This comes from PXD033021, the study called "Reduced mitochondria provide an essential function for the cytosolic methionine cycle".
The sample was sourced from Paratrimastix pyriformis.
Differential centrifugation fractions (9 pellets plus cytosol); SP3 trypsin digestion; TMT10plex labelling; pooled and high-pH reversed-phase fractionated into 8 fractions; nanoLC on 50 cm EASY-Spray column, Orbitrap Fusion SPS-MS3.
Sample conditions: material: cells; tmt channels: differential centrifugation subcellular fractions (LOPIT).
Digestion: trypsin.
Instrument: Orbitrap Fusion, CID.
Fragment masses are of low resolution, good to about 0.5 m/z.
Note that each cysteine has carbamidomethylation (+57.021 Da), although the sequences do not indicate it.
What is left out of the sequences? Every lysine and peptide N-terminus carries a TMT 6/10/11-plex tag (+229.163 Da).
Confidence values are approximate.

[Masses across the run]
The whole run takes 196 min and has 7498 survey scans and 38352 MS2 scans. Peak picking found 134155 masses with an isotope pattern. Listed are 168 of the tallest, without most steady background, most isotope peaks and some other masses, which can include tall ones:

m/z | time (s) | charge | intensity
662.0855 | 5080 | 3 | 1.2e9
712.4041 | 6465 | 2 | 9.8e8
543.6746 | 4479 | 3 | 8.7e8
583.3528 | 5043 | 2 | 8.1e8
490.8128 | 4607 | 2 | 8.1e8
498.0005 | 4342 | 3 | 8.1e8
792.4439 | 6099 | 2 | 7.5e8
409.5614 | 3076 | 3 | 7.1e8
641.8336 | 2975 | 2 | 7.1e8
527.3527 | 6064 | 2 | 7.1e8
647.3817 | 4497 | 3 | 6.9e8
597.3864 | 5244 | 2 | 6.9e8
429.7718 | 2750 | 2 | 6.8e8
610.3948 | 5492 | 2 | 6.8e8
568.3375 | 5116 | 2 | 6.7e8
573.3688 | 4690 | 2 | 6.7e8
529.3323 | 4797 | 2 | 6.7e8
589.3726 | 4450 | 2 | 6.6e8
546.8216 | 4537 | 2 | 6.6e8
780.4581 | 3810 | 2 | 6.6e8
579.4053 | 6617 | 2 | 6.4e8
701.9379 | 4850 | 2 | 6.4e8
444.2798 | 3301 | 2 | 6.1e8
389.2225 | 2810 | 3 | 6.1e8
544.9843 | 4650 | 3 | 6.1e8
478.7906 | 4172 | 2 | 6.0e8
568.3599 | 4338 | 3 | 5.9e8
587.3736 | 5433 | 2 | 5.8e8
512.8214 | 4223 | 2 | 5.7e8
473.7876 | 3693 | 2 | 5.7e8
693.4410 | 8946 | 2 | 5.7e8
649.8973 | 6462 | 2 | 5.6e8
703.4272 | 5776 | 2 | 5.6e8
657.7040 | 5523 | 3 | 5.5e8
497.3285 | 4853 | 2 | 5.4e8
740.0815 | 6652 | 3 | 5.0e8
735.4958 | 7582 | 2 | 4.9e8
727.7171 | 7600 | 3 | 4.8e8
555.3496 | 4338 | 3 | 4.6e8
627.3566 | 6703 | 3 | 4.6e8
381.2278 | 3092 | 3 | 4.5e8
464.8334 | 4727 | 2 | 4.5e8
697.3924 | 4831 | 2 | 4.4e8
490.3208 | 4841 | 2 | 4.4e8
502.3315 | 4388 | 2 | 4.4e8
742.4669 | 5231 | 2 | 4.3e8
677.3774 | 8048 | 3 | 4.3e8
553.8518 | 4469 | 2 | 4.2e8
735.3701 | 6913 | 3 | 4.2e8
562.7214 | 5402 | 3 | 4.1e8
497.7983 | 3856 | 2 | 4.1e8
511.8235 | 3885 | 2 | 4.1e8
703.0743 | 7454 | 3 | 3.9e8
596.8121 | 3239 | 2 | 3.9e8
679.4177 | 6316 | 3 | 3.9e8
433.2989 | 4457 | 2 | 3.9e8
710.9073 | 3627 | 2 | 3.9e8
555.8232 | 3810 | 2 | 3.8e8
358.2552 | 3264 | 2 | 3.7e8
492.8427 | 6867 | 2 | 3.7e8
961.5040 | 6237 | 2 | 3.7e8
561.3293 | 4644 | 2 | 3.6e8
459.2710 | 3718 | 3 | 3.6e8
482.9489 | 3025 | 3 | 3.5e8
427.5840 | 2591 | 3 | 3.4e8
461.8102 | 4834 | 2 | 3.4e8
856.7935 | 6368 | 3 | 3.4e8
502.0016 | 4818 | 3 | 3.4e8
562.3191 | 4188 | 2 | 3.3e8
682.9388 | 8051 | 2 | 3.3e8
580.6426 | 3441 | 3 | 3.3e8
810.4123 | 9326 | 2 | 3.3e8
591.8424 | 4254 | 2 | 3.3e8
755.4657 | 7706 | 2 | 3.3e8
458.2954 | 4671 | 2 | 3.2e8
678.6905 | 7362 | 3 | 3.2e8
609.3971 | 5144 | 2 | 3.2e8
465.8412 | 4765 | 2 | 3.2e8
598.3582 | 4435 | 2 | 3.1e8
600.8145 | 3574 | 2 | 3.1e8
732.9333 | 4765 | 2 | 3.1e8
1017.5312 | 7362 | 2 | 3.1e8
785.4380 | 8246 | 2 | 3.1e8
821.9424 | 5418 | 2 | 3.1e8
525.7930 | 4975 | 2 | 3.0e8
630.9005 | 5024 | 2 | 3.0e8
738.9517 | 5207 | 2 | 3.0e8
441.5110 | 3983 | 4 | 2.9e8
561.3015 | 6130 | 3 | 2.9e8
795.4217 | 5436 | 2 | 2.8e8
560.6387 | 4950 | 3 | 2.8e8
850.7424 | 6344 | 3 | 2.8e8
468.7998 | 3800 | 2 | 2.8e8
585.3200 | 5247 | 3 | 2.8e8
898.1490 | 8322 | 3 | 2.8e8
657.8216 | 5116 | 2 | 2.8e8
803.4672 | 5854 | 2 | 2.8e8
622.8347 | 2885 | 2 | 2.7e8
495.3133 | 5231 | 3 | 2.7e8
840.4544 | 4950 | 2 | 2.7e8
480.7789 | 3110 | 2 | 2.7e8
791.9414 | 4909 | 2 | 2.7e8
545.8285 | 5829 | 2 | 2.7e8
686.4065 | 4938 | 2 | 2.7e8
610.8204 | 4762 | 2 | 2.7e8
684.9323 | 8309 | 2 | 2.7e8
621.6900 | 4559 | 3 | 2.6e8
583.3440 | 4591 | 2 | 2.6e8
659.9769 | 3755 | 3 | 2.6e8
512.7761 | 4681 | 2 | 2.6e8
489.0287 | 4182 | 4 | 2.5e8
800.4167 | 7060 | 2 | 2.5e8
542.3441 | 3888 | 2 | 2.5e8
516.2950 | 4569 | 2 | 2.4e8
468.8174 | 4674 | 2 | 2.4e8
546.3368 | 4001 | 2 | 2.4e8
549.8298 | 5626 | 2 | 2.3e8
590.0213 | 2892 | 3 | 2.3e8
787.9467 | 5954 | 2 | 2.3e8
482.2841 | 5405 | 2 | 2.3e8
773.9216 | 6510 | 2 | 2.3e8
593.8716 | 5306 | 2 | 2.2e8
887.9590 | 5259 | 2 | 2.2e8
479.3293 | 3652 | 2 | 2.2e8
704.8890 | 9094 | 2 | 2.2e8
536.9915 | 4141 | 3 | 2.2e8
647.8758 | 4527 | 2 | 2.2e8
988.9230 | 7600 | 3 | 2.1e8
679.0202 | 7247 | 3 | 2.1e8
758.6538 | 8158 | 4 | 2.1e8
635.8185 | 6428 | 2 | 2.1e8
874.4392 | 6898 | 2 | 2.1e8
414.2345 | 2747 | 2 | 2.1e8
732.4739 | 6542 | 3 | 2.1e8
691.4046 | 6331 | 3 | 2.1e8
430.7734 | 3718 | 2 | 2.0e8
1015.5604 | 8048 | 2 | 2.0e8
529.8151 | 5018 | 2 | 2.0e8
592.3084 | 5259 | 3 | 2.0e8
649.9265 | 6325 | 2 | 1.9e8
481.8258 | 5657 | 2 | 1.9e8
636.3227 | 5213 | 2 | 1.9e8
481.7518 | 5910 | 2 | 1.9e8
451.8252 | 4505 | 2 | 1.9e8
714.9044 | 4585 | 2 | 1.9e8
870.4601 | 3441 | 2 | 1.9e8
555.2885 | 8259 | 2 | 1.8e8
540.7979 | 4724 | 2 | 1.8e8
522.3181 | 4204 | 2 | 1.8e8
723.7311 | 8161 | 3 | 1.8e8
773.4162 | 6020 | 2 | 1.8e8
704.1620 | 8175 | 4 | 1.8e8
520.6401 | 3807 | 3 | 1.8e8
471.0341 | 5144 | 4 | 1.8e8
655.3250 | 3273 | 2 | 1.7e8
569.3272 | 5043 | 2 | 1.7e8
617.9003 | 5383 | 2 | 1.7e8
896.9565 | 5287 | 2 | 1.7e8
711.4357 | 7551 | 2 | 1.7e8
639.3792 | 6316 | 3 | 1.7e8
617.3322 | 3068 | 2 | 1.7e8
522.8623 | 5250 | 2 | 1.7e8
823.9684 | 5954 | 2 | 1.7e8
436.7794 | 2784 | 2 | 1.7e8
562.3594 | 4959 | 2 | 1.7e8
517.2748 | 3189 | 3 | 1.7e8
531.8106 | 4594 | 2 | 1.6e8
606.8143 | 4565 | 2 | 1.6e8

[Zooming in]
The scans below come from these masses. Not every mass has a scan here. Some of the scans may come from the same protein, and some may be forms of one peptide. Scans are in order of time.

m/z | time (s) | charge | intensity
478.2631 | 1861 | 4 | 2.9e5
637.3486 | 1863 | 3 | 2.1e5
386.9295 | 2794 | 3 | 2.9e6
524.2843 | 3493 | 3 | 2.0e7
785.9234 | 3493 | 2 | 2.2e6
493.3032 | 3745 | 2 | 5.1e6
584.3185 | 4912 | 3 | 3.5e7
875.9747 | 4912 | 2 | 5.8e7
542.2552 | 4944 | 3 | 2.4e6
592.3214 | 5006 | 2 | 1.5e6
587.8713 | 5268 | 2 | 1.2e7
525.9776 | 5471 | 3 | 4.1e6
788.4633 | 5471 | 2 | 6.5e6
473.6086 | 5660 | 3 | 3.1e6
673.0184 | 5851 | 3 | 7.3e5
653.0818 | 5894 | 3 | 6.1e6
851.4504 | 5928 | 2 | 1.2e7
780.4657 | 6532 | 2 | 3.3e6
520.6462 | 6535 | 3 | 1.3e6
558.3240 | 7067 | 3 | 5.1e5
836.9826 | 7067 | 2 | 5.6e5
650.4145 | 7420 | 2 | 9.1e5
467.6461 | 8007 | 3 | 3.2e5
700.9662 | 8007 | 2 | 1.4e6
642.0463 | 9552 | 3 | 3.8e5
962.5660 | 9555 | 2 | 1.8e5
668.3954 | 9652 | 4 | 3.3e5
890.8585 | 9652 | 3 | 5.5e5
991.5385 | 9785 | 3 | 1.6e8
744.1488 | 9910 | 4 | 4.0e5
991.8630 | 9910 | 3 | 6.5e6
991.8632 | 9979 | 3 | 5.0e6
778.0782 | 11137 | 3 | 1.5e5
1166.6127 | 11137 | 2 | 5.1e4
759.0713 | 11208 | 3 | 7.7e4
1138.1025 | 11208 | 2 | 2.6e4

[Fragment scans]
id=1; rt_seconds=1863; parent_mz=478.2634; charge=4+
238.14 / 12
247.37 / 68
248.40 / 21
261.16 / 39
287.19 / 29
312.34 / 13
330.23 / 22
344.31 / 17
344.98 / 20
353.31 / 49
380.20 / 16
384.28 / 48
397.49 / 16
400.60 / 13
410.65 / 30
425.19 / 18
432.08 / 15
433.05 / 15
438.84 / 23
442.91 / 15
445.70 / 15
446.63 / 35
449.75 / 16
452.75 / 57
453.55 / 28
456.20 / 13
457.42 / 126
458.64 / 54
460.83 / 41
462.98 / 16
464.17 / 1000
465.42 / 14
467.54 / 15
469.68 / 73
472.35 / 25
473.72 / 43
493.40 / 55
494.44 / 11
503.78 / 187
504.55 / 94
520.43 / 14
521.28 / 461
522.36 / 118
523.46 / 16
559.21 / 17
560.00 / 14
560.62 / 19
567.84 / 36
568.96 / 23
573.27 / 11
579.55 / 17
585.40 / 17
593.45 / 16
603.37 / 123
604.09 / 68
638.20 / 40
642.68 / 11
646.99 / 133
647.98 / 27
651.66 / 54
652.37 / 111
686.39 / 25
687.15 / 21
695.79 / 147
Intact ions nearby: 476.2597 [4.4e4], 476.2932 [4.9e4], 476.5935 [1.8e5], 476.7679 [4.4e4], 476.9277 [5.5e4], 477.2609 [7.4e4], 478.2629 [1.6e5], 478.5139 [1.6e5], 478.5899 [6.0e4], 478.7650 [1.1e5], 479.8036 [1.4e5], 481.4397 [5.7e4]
Explained peaks: 457.42 y4 | 503.78 y9^2+ | 567.84 y10^2+ | 603.37 y11^2+ | 646.99 y12^2+ | 695.79 y13^2+ | 464.17 y13^3+ | 287.19 b1 | 384.28 b2 | 521.28 b3 | 522.36 b3 13C
Top hit: GPHPSAQPARPQPQGR (good)

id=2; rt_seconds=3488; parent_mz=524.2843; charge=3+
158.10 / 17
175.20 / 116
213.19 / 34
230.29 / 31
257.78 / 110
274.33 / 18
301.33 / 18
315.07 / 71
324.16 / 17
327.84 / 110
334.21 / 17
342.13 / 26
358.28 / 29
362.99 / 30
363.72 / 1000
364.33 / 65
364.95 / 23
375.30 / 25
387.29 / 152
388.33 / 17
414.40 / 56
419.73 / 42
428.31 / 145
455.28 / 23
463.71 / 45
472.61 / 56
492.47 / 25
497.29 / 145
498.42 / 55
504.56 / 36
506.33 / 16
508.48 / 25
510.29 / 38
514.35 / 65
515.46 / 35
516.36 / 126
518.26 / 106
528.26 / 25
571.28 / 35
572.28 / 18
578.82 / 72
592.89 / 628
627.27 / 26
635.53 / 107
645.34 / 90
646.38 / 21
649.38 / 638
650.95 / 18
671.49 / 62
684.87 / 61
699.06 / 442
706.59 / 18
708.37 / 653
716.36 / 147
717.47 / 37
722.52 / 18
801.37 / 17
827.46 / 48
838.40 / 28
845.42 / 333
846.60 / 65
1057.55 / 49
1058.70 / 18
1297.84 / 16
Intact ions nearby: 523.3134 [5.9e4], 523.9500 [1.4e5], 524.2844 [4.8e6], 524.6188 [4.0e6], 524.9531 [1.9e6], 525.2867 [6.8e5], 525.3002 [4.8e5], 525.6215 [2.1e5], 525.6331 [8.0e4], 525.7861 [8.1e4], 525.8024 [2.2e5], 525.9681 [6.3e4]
Explained peaks: 175.20 y1 | 387.29 y3 | 516.36 y4 | 645.34 y5 | 716.36 y6 | 845.42 y7 | 1057.55 y9 | 358.28 b2 | 514.35 b3 | 257.78 b3^2+ | 363.72 b5^2+ | 428.31 b6^2+ | 463.71 b7^2+ | 528.26 b8^2+ | 592.89 b9^2+ | 649.38 b10^2+ | 699.06 b11^2+ | 414.40 y7-H2O^2+ | 497.29 b3-NH3 | 708.37 b5-H2O | 838.40 b6-NH3 | 518.26 prec-H2O^3+ | 388.33 y3 13C | 498.42 b3-NH3 13C | 646.38 y5 13C | 717.47 y6 13C | 846.60 y7 13C | 1058.70 y9 13C
Top hit: AGRPDEAEELVR (firm)

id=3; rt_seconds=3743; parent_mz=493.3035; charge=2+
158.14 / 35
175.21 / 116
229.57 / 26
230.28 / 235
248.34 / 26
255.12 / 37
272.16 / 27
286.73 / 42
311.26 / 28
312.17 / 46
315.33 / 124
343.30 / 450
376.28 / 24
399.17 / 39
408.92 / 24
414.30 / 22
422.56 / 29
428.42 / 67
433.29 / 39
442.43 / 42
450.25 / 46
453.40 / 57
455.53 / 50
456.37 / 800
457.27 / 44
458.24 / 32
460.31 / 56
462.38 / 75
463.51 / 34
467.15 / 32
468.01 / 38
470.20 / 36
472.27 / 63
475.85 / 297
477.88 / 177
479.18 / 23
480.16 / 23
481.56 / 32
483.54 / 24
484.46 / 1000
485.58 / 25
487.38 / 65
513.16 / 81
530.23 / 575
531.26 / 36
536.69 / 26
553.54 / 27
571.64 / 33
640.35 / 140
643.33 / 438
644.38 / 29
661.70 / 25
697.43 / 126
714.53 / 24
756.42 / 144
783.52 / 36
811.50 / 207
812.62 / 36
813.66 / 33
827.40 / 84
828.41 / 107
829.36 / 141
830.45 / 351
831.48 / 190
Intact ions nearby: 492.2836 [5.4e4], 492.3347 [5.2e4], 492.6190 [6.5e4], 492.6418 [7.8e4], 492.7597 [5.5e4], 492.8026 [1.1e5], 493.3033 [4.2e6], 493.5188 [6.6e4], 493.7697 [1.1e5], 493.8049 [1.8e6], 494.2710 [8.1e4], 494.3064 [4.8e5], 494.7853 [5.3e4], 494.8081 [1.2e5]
Explained peaks: 175.21 y1 | 433.29 y4 | 530.23 y5 | 643.33 y6 | 343.30 b1 | 456.37 b2 | 640.35 b4 | 697.43 b5 | 811.50 b6 | 158.14 y1-NH3 | 272.16 y2-NH3 | 513.16 y5-NH3 | 315.33 a1 | 428.42 a2 | 783.52 a6 | 484.46 prec-H2O^2+ | 457.27 b2 13C | 531.26 y5 13C | 644.38 y6 13C | 812.62 b6 13C
Top hit: LLPSGNR (firm)

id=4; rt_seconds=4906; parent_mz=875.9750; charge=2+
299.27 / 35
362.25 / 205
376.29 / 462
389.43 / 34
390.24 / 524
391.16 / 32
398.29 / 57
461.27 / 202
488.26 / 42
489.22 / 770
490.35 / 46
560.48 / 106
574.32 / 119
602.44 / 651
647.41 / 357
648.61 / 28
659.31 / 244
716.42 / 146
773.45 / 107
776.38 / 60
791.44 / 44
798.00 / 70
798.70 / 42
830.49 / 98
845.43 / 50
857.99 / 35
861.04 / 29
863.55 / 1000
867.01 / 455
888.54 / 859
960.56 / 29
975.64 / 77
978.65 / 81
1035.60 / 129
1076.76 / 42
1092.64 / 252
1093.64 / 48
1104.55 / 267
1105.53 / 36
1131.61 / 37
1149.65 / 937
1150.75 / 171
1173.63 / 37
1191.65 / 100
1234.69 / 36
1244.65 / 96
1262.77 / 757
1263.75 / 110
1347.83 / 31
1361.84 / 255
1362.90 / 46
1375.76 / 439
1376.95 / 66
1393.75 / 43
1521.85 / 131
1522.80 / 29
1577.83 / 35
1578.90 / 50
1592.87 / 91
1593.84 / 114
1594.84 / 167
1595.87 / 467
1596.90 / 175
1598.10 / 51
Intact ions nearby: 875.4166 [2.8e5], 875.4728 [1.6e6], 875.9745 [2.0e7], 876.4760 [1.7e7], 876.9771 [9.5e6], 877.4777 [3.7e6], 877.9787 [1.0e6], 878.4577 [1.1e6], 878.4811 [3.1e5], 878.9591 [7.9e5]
Explained peaks: 376.29 y1 | 560.48 y3 | 647.41 y4 | 776.38 y5 | 863.55 y6 | 978.65 y7 | 1035.60 y8 | 1092.64 y9 | 1149.65 y10 | 1262.77 y11 | 1361.84 y12 | 390.24 b1 | 489.22 b2 | 602.44 b3 | 659.31 b4 | 716.42 b5 | 773.45 b6 | 888.54 b7 | 975.64 b8 | 1104.55 b9 | 1191.65 b10 | 1375.76 b12 | 960.56 y7-H2O | 1131.61 y10-H2O | 1173.63 b10-H2O | 1244.65 b11-H2O | 362.25 a1 | 461.27 a2 | 574.32 a3 | 1234.69 a11 | 867.01 prec-H2O^2+ | 391.16 b1 13C | 490.35 b2 13C | 648.61 y4 13C | 1093.64 y9 13C | 1105.53 b9 13C | 1150.75 y10 13C | 1263.75 y11 13C | 1362.90 y12 13C | 1376.95 b12 13C
Top hit: CVIGGGDSESAIK (firm)

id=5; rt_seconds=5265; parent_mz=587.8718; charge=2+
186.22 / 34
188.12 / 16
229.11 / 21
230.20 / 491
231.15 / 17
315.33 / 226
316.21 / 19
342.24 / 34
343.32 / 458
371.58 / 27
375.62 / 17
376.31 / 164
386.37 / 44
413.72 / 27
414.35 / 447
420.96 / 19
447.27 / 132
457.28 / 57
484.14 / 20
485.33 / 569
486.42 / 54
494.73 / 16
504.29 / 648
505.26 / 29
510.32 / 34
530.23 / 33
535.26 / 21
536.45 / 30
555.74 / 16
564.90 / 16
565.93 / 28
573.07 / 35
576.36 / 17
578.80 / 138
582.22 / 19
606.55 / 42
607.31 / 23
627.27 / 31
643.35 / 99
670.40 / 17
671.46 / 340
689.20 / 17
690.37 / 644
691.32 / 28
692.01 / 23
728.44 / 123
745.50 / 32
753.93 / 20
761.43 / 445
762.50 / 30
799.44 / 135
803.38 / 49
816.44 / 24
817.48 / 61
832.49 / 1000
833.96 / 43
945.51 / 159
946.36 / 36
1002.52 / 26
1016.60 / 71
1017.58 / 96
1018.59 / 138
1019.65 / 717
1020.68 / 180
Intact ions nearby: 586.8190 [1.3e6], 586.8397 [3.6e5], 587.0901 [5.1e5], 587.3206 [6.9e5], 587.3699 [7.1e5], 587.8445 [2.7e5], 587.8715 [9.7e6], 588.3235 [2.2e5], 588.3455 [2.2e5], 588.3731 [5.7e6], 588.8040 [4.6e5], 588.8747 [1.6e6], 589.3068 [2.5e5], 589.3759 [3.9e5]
Explained peaks: 376.31 y1 | 447.27 y2 | 504.29 y3 | 690.37 y4 | 761.43 y5 | 832.49 y6 | 343.32 b1 | 414.35 b2 | 485.33 b3 | 671.46 b4 | 728.44 b5 | 799.44 b6 | 315.33 a1 | 386.37 a2 | 457.28 a3 | 643.35 a4 | 578.80 prec-H2O^2+ | 505.26 y3 13C | 691.32 y4 13C | 762.50 y5 13C
Top hit: IAAWGAK (firm)

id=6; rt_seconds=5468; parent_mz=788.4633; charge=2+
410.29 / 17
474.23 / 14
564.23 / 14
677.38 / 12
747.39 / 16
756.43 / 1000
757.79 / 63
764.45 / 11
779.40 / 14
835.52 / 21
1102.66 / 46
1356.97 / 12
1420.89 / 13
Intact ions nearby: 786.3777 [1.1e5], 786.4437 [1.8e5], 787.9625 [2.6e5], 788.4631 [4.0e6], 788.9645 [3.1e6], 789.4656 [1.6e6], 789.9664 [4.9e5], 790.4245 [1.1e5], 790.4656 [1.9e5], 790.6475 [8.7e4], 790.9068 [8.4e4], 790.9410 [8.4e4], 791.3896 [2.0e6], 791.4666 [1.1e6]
Explained peaks: 564.23 y3 | 677.38 y4 | 764.45 y5 | 835.52 y6 | 1102.66 y9 | 474.23 b2 | 747.39 y5-NH3
Top hit: PM[+15.9949]PGIASLTSK (good)

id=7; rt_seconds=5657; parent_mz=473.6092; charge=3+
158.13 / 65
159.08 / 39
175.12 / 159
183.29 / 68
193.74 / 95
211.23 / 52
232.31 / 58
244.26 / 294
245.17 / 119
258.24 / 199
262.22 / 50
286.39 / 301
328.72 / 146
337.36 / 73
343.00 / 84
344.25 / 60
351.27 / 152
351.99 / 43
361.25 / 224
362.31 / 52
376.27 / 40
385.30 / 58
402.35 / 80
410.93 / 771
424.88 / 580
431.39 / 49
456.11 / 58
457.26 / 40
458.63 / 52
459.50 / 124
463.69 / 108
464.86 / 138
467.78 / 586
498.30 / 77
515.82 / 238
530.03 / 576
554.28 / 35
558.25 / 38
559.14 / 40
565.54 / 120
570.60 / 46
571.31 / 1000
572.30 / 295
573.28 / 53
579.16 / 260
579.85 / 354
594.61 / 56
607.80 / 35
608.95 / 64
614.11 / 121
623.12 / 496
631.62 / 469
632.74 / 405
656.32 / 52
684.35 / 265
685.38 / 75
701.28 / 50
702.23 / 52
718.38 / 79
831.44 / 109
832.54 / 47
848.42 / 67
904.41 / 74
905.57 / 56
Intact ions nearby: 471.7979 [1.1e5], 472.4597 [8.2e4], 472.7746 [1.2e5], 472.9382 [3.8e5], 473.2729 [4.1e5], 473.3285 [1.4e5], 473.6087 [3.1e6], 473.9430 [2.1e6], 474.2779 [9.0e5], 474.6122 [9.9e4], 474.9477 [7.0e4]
Explained peaks: 175.12 y1 | 262.22 y2 | 361.25 y3 | 571.31 y5 | 286.39 y5^2+ | 718.38 y6 | 904.41 y7 | 193.74 b1^2+ | 258.24 b2^2+ | 848.42 b4 | 424.88 b4^2+ | 530.03 b6^2+ | 579.16 b7^2+ | 623.12 b8^2+ | 158.13 y1-NH3 | 244.26 y2-H2O | 498.30 b2-NH3 | 684.35 b3-NH3 | 831.44 b4-NH3 | 614.11 b8-H2O^2+ | 351.27 b3^2+ or y6-NH3^2+ | 467.78 prec-H2O^3+ | 362.31 y3 13C | 572.30 y5 13C | 685.38 b3-NH3 13C | 832.54 b4-NH3 13C
Top hit: REWFPLVSR (firm)

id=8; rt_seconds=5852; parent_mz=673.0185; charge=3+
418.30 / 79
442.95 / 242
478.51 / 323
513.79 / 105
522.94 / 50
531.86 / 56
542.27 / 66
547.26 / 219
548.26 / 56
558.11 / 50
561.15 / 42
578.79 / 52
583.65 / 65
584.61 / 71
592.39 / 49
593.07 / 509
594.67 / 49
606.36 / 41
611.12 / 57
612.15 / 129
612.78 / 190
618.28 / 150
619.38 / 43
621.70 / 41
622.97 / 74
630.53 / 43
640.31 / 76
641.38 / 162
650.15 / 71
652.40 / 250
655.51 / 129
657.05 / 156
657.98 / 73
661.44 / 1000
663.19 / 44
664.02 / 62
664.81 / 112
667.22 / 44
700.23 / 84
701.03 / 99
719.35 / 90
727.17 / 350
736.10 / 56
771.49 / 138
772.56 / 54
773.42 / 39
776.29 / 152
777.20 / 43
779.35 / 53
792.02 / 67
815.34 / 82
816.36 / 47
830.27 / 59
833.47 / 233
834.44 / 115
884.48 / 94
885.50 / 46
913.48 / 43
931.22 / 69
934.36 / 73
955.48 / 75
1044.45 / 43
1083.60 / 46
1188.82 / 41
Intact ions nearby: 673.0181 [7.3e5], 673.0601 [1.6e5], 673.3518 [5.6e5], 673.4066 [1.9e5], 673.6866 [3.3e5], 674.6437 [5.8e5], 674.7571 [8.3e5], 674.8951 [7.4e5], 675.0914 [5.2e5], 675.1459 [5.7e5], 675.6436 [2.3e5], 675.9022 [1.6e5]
Explained peaks: 418.30 y3 | 547.26 y4 | 618.28 y5 | 719.35 y6 | 776.29 y7 | 833.47 y8 | 934.36 y9 | 531.86 y10^2+ | 771.49 b5 | 884.48 b6 | 442.95 b6^2+ | 955.48 b7 | 478.51 b7^2+ | 1083.60 b8 | 593.07 b9^2+ | 700.23 b12^2+ | 736.10 b13^2+ | 815.34 y8-H2O | 727.17 b13-H2O^2+ | 548.26 y4 13C | 619.38 y5 13C | 772.56 b5 13C | 777.20 y7 13C | 816.36 y8-H2O 13C | 834.44 y8 13C | 885.50 b6 13C
Top hit: VLAEELAQTGGTAEQDR (firm)

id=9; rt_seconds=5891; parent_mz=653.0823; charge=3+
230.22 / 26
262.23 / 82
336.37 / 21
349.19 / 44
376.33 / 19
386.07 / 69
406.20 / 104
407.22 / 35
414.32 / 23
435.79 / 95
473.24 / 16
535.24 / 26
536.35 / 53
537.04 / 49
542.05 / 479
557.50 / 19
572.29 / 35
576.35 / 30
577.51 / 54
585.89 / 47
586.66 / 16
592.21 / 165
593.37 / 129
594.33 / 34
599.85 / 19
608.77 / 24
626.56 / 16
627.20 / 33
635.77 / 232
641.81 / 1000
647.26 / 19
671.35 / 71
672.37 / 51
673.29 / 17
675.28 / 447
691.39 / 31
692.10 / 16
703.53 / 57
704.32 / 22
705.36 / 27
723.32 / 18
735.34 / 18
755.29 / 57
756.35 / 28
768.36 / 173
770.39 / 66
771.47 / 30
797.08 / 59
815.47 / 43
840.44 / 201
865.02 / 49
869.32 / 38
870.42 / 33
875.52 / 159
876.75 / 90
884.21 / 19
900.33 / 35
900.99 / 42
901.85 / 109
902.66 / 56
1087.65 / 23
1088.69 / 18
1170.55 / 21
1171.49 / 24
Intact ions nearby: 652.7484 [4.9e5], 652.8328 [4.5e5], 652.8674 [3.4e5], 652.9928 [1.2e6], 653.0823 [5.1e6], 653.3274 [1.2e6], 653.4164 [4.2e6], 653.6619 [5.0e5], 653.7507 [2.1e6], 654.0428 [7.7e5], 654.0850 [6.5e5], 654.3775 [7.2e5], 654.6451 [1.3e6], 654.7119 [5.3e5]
Explained peaks: 576.35 y3 | 705.36 y4 | 875.52 y6 | 1087.65 y8 | 435.79 b4^2+ | 542.05 b6^2+ | 577.51 b7^2+ | 627.20 b8^2+ | 691.39 b9^2+ | 1088.69 y8 13C
Top hit: VALKPDAVESLK (firm)

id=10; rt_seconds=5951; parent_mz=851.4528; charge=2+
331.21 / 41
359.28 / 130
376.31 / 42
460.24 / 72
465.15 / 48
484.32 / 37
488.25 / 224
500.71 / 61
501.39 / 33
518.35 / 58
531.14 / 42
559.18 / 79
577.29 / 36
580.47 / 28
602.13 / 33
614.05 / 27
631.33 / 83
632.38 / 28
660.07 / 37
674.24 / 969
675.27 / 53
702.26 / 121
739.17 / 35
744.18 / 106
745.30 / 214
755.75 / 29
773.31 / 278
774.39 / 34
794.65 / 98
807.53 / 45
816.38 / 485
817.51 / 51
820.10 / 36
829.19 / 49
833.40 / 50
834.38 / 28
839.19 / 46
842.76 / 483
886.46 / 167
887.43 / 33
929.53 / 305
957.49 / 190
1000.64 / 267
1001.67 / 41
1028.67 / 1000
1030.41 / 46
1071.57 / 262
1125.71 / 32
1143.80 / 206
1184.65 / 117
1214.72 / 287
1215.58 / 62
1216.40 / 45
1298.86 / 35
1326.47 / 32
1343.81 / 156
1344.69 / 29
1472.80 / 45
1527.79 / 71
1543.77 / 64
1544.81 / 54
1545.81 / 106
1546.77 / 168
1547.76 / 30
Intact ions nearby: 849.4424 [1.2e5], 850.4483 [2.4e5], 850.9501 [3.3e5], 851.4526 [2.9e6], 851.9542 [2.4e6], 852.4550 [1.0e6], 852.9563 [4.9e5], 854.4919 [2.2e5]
Explained peaks: 518.35 y4 | 631.33 y5 | 702.26 y6 | 773.31 y7 | 886.46 y8 | 957.49 y9 | 1028.67 y10 | 1143.80 y11 | 1214.72 y12 | 1343.81 y13 | 359.28 b1 | 488.25 b2 | 559.18 b3 | 674.24 b4 | 745.30 b5 | 816.38 b6 | 929.53 b7 | 1000.64 b8 | 1071.57 b9 | 1184.65 b10 | 1298.86 b11 | 1527.79 b13 | 1125.71 y11-H2O | 331.21 a1 | 460.24 a2 | 842.76 prec-H2O^2+ | 632.38 y5 13C | 675.27 b4 13C | 774.39 y7 13C | 817.51 b6 13C | 887.43 y8 13C | 1001.67 b8 13C | 1215.58 y12 13C | 1344.69 y13 13C
Top hit: EEADAAIAALNQTR (firm)

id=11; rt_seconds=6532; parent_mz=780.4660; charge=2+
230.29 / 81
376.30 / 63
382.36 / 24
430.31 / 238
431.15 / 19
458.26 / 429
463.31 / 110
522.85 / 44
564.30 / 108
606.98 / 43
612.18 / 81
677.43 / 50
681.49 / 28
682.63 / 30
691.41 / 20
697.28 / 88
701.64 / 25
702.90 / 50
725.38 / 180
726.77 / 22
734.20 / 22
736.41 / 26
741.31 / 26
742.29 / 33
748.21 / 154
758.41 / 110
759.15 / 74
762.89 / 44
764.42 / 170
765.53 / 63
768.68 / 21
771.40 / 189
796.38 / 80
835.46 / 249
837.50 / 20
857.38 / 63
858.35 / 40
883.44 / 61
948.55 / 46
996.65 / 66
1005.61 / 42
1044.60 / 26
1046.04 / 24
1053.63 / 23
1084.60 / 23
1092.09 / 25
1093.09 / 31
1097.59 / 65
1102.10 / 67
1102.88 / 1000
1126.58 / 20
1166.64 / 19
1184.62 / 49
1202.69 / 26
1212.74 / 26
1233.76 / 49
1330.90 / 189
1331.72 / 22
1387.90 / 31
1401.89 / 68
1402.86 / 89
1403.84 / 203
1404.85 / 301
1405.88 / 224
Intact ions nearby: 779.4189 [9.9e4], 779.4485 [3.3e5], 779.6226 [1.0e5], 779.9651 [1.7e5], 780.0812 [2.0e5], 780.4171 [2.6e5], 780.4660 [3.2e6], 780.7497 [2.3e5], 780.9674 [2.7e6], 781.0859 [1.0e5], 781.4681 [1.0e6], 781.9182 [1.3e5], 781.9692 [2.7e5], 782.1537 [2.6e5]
Relative to scan 6, the neutral mass is about 15.99 Da lighter. Recurring here: that scan's y3, y4, y5, y6 and y9. Moved by the same mass: that scan's b2 to 458.26.
Explained peaks: 376.30 y1 | 463.31 y2 | 564.30 y3 | 677.43 y4 | 764.42 y5 | 835.46 y6 | 948.55 y7 | 1005.61 y8 | 1102.88 y9 | 1233.76 y10 | 458.26 b2 | 612.18 b4 | 725.38 b5 | 796.38 b6 | 883.44 b7 | 996.65 b8 | 1097.59 b9 | 1184.62 b10 | 1084.60 y9-H2O | 1166.64 b10-H2O | 430.31 a2 | 771.40 prec-H2O^2+ | 765.53 y5 13C
Top hit: PMPGIASLTSK (firm)

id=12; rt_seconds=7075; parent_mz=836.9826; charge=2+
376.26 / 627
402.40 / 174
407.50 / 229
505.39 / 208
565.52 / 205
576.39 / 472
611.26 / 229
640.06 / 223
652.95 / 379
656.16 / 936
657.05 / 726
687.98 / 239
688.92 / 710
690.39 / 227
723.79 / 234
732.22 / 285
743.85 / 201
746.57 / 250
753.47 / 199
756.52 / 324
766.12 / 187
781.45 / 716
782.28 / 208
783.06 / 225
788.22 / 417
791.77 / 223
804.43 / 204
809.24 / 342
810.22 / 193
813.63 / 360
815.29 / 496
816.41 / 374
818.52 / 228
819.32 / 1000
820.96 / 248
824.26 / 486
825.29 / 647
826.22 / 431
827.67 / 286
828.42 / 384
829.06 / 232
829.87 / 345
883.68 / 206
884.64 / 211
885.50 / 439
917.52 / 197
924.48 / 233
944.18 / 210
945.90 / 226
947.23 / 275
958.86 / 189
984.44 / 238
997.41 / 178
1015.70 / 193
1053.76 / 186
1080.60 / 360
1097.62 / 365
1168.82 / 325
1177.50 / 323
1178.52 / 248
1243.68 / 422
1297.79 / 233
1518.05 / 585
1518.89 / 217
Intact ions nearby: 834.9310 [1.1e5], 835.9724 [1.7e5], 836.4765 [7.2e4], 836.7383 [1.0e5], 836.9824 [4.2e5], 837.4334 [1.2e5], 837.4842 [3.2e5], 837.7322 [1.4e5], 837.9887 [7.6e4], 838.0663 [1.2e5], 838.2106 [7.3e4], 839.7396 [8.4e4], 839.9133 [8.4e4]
Explained peaks: 376.26 y1 | 505.39 y2 | 576.39 y3 | 917.52 y6 | 1080.60 y7 | 1243.68 y8 | 756.52 b4 | 885.50 b5 | 984.44 b6 | 1097.62 b7 | 1297.79 b9 | 402.40 a2 | 565.52 a3
Top hit: SLYYEVLAEK (firm)

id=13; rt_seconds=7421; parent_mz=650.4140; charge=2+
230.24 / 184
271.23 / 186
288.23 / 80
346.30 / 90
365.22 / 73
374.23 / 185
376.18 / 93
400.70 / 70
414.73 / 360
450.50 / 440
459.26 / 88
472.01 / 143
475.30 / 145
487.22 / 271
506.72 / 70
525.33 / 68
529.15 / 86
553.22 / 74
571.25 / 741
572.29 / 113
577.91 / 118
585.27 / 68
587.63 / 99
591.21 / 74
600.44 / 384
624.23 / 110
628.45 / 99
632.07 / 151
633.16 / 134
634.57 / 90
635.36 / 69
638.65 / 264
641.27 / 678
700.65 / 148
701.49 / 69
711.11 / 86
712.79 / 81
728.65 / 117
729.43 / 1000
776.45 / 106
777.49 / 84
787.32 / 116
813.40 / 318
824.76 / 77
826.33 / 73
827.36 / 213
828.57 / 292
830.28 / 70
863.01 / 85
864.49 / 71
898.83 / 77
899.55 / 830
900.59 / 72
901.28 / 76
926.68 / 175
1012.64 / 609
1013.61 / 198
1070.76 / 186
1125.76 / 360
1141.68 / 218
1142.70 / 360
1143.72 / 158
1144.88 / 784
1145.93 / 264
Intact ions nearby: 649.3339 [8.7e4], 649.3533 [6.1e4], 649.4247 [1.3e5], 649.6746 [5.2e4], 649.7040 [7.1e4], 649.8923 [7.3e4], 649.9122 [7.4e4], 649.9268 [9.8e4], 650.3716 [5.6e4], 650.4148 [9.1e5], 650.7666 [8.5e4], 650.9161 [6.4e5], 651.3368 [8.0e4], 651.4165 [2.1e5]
Explained peaks: 288.23 y2 | 571.25 y5 | 813.40 y7 | 926.68 y8 | 1013.61 y9 | 374.23 b2 | 487.22 b3 | 600.44 b4 | 729.43 b5 | 828.57 b6 | 899.55 b7 | 1012.64 b8 | 1125.76 b9 | 271.23 y2-NH3 | 346.30 a2 | 459.26 a3 | 641.27 prec-H2O^2+ | 572.29 y5 13C | 900.59 b7 13C
Top hit: GSILEVAILR (firm)

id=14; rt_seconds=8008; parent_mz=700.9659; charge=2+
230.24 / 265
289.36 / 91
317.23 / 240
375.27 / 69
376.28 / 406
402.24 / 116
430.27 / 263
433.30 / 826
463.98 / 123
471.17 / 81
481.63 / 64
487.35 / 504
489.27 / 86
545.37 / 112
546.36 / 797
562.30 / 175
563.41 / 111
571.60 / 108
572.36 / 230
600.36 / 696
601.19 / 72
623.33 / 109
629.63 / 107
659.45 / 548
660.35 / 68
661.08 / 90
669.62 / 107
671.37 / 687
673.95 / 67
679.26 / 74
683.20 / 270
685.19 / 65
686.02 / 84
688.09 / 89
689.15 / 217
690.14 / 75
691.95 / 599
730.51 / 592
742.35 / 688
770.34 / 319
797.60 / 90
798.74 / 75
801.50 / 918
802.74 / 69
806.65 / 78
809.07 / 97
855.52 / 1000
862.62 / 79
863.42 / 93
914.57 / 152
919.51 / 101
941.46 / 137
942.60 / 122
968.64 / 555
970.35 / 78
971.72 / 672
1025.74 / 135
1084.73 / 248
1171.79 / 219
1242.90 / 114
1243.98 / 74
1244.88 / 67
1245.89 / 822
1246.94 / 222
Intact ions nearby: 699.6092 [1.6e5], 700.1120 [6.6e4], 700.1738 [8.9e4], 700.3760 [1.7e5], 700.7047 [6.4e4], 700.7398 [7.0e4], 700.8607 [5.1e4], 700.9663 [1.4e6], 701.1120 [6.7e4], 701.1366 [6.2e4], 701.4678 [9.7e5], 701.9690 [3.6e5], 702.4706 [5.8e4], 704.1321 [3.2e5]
Explained peaks: 376.28 y1 | 433.30 y2 | 546.36 y3 | 659.45 y4 | 730.51 y5 | 801.50 y6 | 914.57 y7 | 971.72 y8 | 1084.73 y9 | 317.23 b1 | 430.27 b2 | 487.35 b3 | 600.36 b4 | 671.37 b5 | 742.35 b6 | 855.52 b7 | 968.64 b8 | 1025.74 b9 | 402.24 a2 | 572.36 a4 | 691.95 prec-H2O^2+ | 601.19 b4 13C | 660.35 y4 13C
Top hit: SLGIAALLGK (firm)

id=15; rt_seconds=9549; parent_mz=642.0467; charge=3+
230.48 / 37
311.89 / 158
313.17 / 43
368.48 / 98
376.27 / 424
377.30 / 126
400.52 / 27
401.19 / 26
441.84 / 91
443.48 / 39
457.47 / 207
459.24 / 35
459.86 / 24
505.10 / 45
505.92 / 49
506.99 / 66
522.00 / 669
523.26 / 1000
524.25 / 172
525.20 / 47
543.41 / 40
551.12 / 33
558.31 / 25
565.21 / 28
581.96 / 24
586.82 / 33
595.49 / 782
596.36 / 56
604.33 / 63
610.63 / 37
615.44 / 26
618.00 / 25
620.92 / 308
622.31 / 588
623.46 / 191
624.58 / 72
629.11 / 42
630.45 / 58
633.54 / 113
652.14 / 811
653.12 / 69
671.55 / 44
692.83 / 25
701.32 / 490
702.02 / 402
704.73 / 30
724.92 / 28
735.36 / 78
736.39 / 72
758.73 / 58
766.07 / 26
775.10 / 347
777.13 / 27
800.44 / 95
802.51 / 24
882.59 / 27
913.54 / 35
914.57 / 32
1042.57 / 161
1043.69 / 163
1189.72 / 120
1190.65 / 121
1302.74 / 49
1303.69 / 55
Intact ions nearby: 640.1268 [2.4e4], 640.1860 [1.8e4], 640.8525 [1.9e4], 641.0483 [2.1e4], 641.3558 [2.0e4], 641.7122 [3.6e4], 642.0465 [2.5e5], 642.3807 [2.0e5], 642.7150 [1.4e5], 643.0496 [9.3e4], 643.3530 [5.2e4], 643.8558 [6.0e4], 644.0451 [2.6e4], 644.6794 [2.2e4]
Explained peaks: 376.27 y1 | 523.26 y2 | 622.31 y3 | 311.89 y3^2+ | 735.36 y4 | 368.48 y4^2+ | 882.59 y5 | 441.84 y5^2+ | 543.41 b3 | 800.44 b5 | 913.54 b6 | 457.47 b6^2+ | 1042.57 b7 | 522.00 b7^2+ | 1189.72 b8 | 595.49 b8^2+ | 1302.74 b9 | 652.14 b9^2+ | 701.32 b10^2+ | 775.10 b11^2+ | 604.33 y3-H2O | 377.30 y1 13C | 524.25 y2 13C | 623.46 y3 13C
Top hit: LSLQEIEFLVM[+15.9949]K (firm)

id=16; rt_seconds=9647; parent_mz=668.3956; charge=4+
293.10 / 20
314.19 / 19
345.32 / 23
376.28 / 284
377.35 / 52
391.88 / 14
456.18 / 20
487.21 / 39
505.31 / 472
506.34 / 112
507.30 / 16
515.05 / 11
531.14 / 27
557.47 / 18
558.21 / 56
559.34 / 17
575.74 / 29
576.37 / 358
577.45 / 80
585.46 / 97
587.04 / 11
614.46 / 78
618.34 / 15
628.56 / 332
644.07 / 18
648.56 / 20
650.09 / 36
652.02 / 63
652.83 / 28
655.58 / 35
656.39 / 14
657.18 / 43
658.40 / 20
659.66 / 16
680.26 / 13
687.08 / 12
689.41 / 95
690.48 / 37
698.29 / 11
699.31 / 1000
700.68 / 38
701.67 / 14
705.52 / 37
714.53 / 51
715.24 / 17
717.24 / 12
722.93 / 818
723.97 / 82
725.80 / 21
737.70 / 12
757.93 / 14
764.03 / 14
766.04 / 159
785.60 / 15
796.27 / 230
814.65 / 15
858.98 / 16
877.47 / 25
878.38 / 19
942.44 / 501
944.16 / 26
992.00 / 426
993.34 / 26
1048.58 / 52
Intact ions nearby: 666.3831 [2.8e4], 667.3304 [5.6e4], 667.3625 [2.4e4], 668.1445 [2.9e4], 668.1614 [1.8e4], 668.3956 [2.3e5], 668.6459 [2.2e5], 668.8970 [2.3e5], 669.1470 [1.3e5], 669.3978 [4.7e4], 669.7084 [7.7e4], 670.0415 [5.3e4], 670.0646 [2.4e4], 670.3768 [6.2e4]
Compared with scan 12, this peptide measures about 997.60 Da heavier. Shared peaks include scan 12's y1, y2 and y3.
Explained peaks: 376.28 y1 | 505.31 y2 | 576.37 y3 | 689.41 y4 | 345.32 y4^2+ | 714.53 b9^2+ | 796.27 b10^2+ | 942.44 b12^2+ | 992.00 b13^2+ | 487.21 y2-H2O | 705.52 b9-H2O^2+ | 377.35 y1 13C | 506.34 y2 13C | 577.45 y3 13C | 690.48 y4 13C
Top hit: VVKDDVLSLYYEVLAEK (firm)

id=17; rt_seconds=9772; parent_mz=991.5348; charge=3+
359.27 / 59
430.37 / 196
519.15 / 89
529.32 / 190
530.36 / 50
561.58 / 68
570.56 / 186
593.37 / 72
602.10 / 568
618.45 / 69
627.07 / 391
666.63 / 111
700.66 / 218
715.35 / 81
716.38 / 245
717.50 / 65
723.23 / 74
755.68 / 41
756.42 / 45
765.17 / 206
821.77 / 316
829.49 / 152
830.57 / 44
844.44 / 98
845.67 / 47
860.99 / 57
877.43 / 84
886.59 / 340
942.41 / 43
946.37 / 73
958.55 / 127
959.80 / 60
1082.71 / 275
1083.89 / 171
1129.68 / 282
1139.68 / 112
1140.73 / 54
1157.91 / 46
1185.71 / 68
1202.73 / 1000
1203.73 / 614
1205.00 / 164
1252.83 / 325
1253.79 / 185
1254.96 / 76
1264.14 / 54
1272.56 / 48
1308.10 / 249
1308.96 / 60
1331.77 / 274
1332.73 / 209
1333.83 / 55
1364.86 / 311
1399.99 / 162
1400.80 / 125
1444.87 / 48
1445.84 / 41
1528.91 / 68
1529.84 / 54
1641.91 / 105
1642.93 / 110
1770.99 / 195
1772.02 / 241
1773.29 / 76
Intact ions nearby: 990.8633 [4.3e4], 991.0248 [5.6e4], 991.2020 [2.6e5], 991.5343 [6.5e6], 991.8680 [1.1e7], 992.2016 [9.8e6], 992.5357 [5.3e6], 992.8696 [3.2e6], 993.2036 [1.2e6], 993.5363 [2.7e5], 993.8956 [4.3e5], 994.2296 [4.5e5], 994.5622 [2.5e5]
Explained peaks: 359.27 y3 | 716.38 y7 | 844.44 y8 | 958.55 y9 | 1202.73 y11 | 602.10 y11^2+ | 1331.77 y12 | 666.63 y12^2+ | 1444.87 y13 | 723.23 y13^2+ | 860.99 y15^2+ | 946.37 y17^2+ | 529.32 b3 | 829.49 b5 | 886.59 b6 | 1082.71 b8 | 1139.68 b9 | 570.56 b9^2+ | 1252.83 b10 | 627.07 b10^2+ | 700.66 b11^2+ | 1528.91 b12 | 765.17 b12^2+ | 1641.91 b13 | 821.77 b13^2+ | 1770.99 b14 | 1157.91 b19^2+ | 1308.10 b22^2+ | 1185.71 y11-NH3 | 430.37 y4 or b2 | 1399.99 b24^2+ or b11 | 530.36 b3 13C | 717.50 y7 13C | 830.57 b5 13C | 1083.89 b8 13C | 1140.73 b9 13C | 1203.73 y11 13C | 1253.79 b10 13C | 1332.73 y12 13C | 1445.84 y13 13C | 1529.84 b12 13C | 1642.93 b13 13C | 1772.02 b14 13C
Top hit: TVVWNGPVGIFEIEPFNQGTQAIAR (firm)

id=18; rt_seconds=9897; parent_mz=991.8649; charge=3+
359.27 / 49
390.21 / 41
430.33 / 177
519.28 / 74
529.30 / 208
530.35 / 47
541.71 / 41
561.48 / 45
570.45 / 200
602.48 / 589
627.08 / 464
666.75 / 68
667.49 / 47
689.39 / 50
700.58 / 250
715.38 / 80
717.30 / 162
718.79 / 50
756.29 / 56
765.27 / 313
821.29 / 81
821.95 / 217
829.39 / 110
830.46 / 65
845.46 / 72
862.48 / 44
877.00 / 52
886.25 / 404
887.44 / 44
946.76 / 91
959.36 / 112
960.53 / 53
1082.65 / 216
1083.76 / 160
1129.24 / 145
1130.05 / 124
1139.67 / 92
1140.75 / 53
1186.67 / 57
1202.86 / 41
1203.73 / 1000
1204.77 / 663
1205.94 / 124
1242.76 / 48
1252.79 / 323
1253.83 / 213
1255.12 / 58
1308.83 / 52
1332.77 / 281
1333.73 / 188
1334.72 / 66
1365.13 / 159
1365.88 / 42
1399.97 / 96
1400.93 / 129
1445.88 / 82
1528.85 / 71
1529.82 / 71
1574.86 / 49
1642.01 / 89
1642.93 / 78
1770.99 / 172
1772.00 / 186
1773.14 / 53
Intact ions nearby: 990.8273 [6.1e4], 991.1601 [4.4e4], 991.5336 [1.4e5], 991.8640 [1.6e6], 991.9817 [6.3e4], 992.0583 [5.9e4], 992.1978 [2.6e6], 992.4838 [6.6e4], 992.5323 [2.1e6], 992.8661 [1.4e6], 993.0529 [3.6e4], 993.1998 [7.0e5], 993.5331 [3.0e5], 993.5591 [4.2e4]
Against scan 17, the neutral mass is about 0.99 Da heavier. Recurring here: that scan's b12, b12^2+, b13, b13^2+, b14, y11^2+, y12^2+ and y17^2+.
Explained peaks: 717.30 y7 | 845.46 y8 | 959.36 y9 | 1203.73 y11 | 602.48 y11^2+ | 1332.77 y12 | 666.75 y12^2+ | 1445.88 y13 | 1574.86 y14 | 946.76 y17^2+ | 529.30 b3 | 715.38 b4 | 829.39 b5 | 1082.65 b8 | 1139.67 b9 | 570.45 b9^2+ | 1252.79 b10 | 627.08 b10^2+ | 1399.97 b11 | 1528.85 b12 | 765.27 b12^2+ | 1642.01 b13 | 821.95 b13^2+ | 1770.99 b14 | 886.25 b14^2+ | 1129.24 b18^2+ | 1365.13 b23^2+ | 1186.67 y11-NH3 | 877.00 b14-H2O^2+ | 430.33 y4 or b2 | 700.58 b11^2+ or y7-NH3 | 530.35 b3 13C | 830.46 b5 13C | 960.53 y9 13C | 1083.76 b8 13C | 1140.75 b9 13C | 1204.77 y11 13C | 1253.83 b10 13C | 1333.73 y12 13C | 1529.82 b12 13C | 1642.93 b13 13C | 1772.00 b14 13C
Top hit: TVVWNGPVGIFEIEPFNQGTQ[+0.9840]AIAR (good)

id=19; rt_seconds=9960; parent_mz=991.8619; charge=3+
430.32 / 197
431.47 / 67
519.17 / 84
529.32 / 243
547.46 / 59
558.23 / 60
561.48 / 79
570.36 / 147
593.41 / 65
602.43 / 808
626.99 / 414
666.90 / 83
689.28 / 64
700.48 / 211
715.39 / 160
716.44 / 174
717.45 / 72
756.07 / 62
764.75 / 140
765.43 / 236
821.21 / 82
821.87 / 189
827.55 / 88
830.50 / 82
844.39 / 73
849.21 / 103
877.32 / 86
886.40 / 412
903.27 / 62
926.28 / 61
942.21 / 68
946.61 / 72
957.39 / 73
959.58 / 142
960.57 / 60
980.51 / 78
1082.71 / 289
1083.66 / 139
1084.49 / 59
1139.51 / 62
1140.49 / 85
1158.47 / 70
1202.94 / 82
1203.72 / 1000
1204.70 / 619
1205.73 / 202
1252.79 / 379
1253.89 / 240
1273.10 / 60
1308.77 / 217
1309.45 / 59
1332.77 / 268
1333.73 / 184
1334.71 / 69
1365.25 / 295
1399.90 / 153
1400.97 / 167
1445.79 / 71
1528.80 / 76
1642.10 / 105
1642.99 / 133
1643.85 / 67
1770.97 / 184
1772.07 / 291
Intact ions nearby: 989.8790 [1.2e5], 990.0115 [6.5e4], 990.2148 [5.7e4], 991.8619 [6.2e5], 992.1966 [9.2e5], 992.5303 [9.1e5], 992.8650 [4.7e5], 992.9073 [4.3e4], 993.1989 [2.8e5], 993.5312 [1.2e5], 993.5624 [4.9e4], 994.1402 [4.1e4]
Same precursor as scan 18. A modification may sit on another residue here, which would move the fragments between the two sites. Shared peaks include that scan's b14, y9, y11, y11^2+, y12, y12^2+, y13 and y17^2+.
Explained peaks: 558.23 y5 | 716.44 y7 | 844.39 y8 | 959.58 y9 | 1203.72 y11 | 602.43 y11^2+ | 1332.77 y12 | 666.90 y12^2+ | 1445.79 y13 | 946.61 y17^2+ | 529.32 b3 | 715.39 b4 | 1082.71 b8 | 1139.51 b9 | 570.36 b9^2+ | 1252.79 b10 | 626.99 b10^2+ | 1399.90 b11 | 700.48 b11^2+ | 1528.80 b12 | 1642.10 b13 | 821.87 b13^2+ | 1770.97 b14 | 1158.47 b19^2+ | 827.55 y8-NH3 | 756.07 b12-H2O^2+ | 430.32 y4 or b2 | 886.40 b6 or b14^2+ | 717.45 y7 13C | 960.57 y9 13C | 1083.66 b8 13C | 1204.70 y11 13C | 1253.89 b10 13C | 1333.73 y12 13C | 1642.99 b13 13C
Top hit: TVVWNGPVGIFEIEPFN[+0.9840]QGTQAIAR (good); else TVVWNGPVGIFEIEPFNQ[+0.9840]GTQAIAR (speculative)

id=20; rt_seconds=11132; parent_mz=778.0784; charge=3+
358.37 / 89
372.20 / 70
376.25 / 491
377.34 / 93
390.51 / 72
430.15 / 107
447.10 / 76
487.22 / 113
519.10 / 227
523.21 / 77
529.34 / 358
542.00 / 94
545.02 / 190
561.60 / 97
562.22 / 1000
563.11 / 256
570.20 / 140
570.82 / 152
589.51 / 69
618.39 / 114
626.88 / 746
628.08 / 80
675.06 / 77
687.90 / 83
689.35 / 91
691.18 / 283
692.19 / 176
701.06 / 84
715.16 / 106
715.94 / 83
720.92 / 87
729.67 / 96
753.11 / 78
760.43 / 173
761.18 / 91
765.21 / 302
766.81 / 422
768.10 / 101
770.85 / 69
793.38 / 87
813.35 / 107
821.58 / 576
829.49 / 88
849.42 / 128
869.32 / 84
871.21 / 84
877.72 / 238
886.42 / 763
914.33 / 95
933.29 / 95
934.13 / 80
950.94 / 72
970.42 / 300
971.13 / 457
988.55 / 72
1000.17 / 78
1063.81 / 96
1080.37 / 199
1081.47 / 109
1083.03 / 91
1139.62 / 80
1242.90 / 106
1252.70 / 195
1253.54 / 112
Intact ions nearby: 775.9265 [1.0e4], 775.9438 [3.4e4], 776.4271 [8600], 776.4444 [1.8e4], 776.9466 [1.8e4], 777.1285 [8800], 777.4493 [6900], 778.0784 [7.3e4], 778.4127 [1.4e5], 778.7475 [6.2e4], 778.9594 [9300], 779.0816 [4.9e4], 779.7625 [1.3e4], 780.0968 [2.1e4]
Relative to scan 17, the neutral mass is about 640.37 Da lighter. Recurring here: that scan's b5, b6, b9, b9^2+, b10, b10^2+, b12^2+ and b13^2+. Moved by the same mass: scan 17's y11 to 562.22 (y5 here), y12 to 691.18 (y6 here).
Explained peaks: 562.22 y5 | 691.18 y6 | 933.29 y8 | 1080.37 y9 | 430.15 b2 | 529.34 b3 | 829.49 b5 | 886.42 b6 | 1139.62 b9 | 570.82 b9^2+ | 1252.70 b10 | 626.88 b10^2+ | 765.21 b12^2+ | 821.58 b13^2+ | 447.10 y4-H2O | 563.11 y5 13C | 1081.47 y9 13C | 1253.54 b10 13C
Top hit: TVVWNGPVGIFEIEPFNQG (firm)

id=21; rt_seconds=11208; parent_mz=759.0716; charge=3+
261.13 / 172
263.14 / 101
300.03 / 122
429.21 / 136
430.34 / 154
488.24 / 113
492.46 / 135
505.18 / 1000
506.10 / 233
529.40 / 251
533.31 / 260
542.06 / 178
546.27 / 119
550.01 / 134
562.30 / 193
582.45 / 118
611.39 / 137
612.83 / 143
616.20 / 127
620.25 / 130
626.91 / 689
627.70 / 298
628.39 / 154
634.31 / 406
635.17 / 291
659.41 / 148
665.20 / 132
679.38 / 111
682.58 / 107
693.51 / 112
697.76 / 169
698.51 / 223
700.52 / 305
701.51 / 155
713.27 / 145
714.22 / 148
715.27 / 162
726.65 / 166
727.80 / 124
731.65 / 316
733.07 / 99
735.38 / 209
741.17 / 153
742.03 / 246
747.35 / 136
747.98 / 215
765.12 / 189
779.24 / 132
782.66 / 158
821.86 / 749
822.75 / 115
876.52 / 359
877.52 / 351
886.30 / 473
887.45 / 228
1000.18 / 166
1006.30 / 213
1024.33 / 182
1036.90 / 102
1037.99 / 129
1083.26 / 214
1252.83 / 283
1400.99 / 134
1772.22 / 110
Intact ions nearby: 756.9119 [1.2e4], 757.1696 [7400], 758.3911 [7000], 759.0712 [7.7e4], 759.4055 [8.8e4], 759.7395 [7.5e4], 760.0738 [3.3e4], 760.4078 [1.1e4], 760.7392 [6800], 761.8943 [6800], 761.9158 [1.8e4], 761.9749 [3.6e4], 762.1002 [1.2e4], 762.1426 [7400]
Relative to scan 20, this peptide measures about 57.02 Da lighter. Recurring here: scan 20's b2, b3, b10, b10^2+, b12^2+ and b13^2+. Moved by the same mass: that scan's y5 to 505.18 (y4 here), y6 to 634.31 (y5 here), y8 to 876.52 (y7 here).
Explained peaks: 261.13 y2 | 505.18 y4 | 634.31 y5 | 747.35 y6 | 876.52 y7 | 430.34 b2 | 529.40 b3 | 715.27 b4 | 1252.83 b10 | 626.91 b10^2+ | 700.52 b11^2+ | 765.12 b12^2+ | 821.86 b13^2+ | 886.30 b14^2+ | 488.24 y4-NH3 | 506.10 y4 13C
Top hit: TVVWNGPVGIFEIEPFNQ (firm)

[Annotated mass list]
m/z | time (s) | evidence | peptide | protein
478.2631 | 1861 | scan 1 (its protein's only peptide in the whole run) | GPHPSAQPARPQPQGR | Uncharacterized protein (A0ABQ8USR6) (rests on one peptide)
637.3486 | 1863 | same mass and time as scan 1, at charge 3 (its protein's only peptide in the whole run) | GPHPSAQPARPQPQGR | Uncharacterized protein (A0ABQ8USR6) (rests on one peptide)
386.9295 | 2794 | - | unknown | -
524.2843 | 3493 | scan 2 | AGRPDEAEELVR | 26S proteasome non-ATPase regulatory subunit 13 A (A0ABQ8UW10)
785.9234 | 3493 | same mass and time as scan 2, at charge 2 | AGRPDEAEELVR | 26S proteasome non-ATPase regulatory subunit 13 A (A0ABQ8UW10)
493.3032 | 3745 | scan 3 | LLPSGNR | Coatomer subunit delta (A0ABQ8UPJ9)
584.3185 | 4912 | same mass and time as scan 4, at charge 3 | CVIGGGDSESAIK | PGK
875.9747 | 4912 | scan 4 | CVIGGGDSESAIK | PGK
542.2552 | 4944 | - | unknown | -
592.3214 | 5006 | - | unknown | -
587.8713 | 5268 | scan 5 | IAAWGAK | 26S proteasome non-ATPase regulatory subunit 13 A (A0ABQ8UW10)
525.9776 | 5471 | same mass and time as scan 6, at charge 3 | PM[+15.9949]PGIASLTSK | PGK
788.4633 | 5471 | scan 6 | PM[+15.9949]PGIASLTSK | PGK
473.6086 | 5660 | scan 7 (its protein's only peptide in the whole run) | REWFPLVSR | C2 domain-containing protein (A0ABQ8UP78) (rests on one peptide)
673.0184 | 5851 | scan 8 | VLAEELAQTGGTAEQDR | 26S proteasome non-ATPase regulatory subunit 13 A (A0ABQ8UW10)
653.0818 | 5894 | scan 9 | VALKPDAVESLK | Coatomer subunit delta (A0ABQ8UPJ9)
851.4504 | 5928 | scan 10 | EEADAAIAALNQTR | RNA-binding protein BRN1 (A0ABQ8UYZ0)
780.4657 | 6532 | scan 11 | PMPGIASLTSK | PGK
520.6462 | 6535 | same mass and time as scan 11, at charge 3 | PMPGIASLTSK | PGK
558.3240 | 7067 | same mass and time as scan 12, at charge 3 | SLYYEVLAEK | 26S proteasome non-ATPase regulatory subunit 13 A (A0ABQ8UW10)
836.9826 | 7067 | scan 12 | SLYYEVLAEK | 26S proteasome non-ATPase regulatory subunit 13 A (A0ABQ8UW10)
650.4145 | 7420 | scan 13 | GSILEVAILR | RNA-binding protein BRN1 (A0ABQ8UYZ0)
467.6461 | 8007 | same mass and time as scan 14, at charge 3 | SLGIAALLGK | 26S proteasome non-ATPase regulatory subunit 13 A (A0ABQ8UW10)
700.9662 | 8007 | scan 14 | SLGIAALLGK | 26S proteasome non-ATPase regulatory subunit 13 A (A0ABQ8UW10)
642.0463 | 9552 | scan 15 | LSLQEIEFLVM[+15.9949]K | 26S proteasome non-ATPase regulatory subunit 13 A (A0ABQ8UW10)
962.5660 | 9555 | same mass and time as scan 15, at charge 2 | LSLQEIEFLVM[+15.9949]K | 26S proteasome non-ATPase regulatory subunit 13 A (A0ABQ8UW10)
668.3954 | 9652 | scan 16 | VVKDDVLSLYYEVLAEK | 26S proteasome non-ATPase regulatory subunit 13 A (A0ABQ8UW10)
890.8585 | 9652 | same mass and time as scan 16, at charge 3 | VVKDDVLSLYYEVLAEK | 26S proteasome non-ATPase regulatory subunit 13 A (A0ABQ8UW10)
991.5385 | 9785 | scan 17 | TVVWNGPVGIFEIEPFNQGTQAIAR | PGK
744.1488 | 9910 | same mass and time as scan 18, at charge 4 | TVVWNGPVGIFEIEPFNQGTQ[+0.9840]AIAR | PGK
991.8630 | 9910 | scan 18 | TVVWNGPVGIFEIEPFNQGTQ[+0.9840]AIAR | PGK
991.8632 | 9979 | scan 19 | TVVWNGPVGIFEIEPFN[+0.9840]QGTQAIAR (site uncertain) | PGK
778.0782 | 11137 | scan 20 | TVVWNGPVGIFEIEPFNQG | PGK
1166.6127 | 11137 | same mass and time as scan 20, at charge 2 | TVVWNGPVGIFEIEPFNQG | PGK
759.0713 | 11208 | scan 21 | TVVWNGPVGIFEIEPFNQ | PGK
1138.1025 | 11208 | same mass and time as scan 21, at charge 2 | TVVWNGPVGIFEIEPFNQ | PGK

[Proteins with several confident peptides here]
- Scans 2, 5, 8, 12, 14, 15 and 16: 7 peptides of 26S proteasome non-ATPase regulatory subunit 13 A (PAPYR_327, A0ABQ8UW10). These scans cover residues 106-117, 140-156, 193-202, 300-311, 351-357 and 741-757 of its 835 residues.
- Scans 3 and 9: 2 peptides of Coatomer subunit delta (PAPYR_2526, A0ABQ8UPJ9). These scans cover residues 38-44 and 254-265 of its 287 residues.
- Scans 4, 6, 11, 17, 18, 19, 20 and 21: 5 peptides of Phosphoglycerate kinase (PGK, A0SNX2). These scans cover residues 316-340, 352-364 and 389-399 of its 401 residues.
- Scans 10 and 13: 2 peptides of RNA-binding protein BRN1 (PAPYR_1690, A0ABQ8UYZ0). These scans cover residues 139-148 and 166-179 of its 509 residues.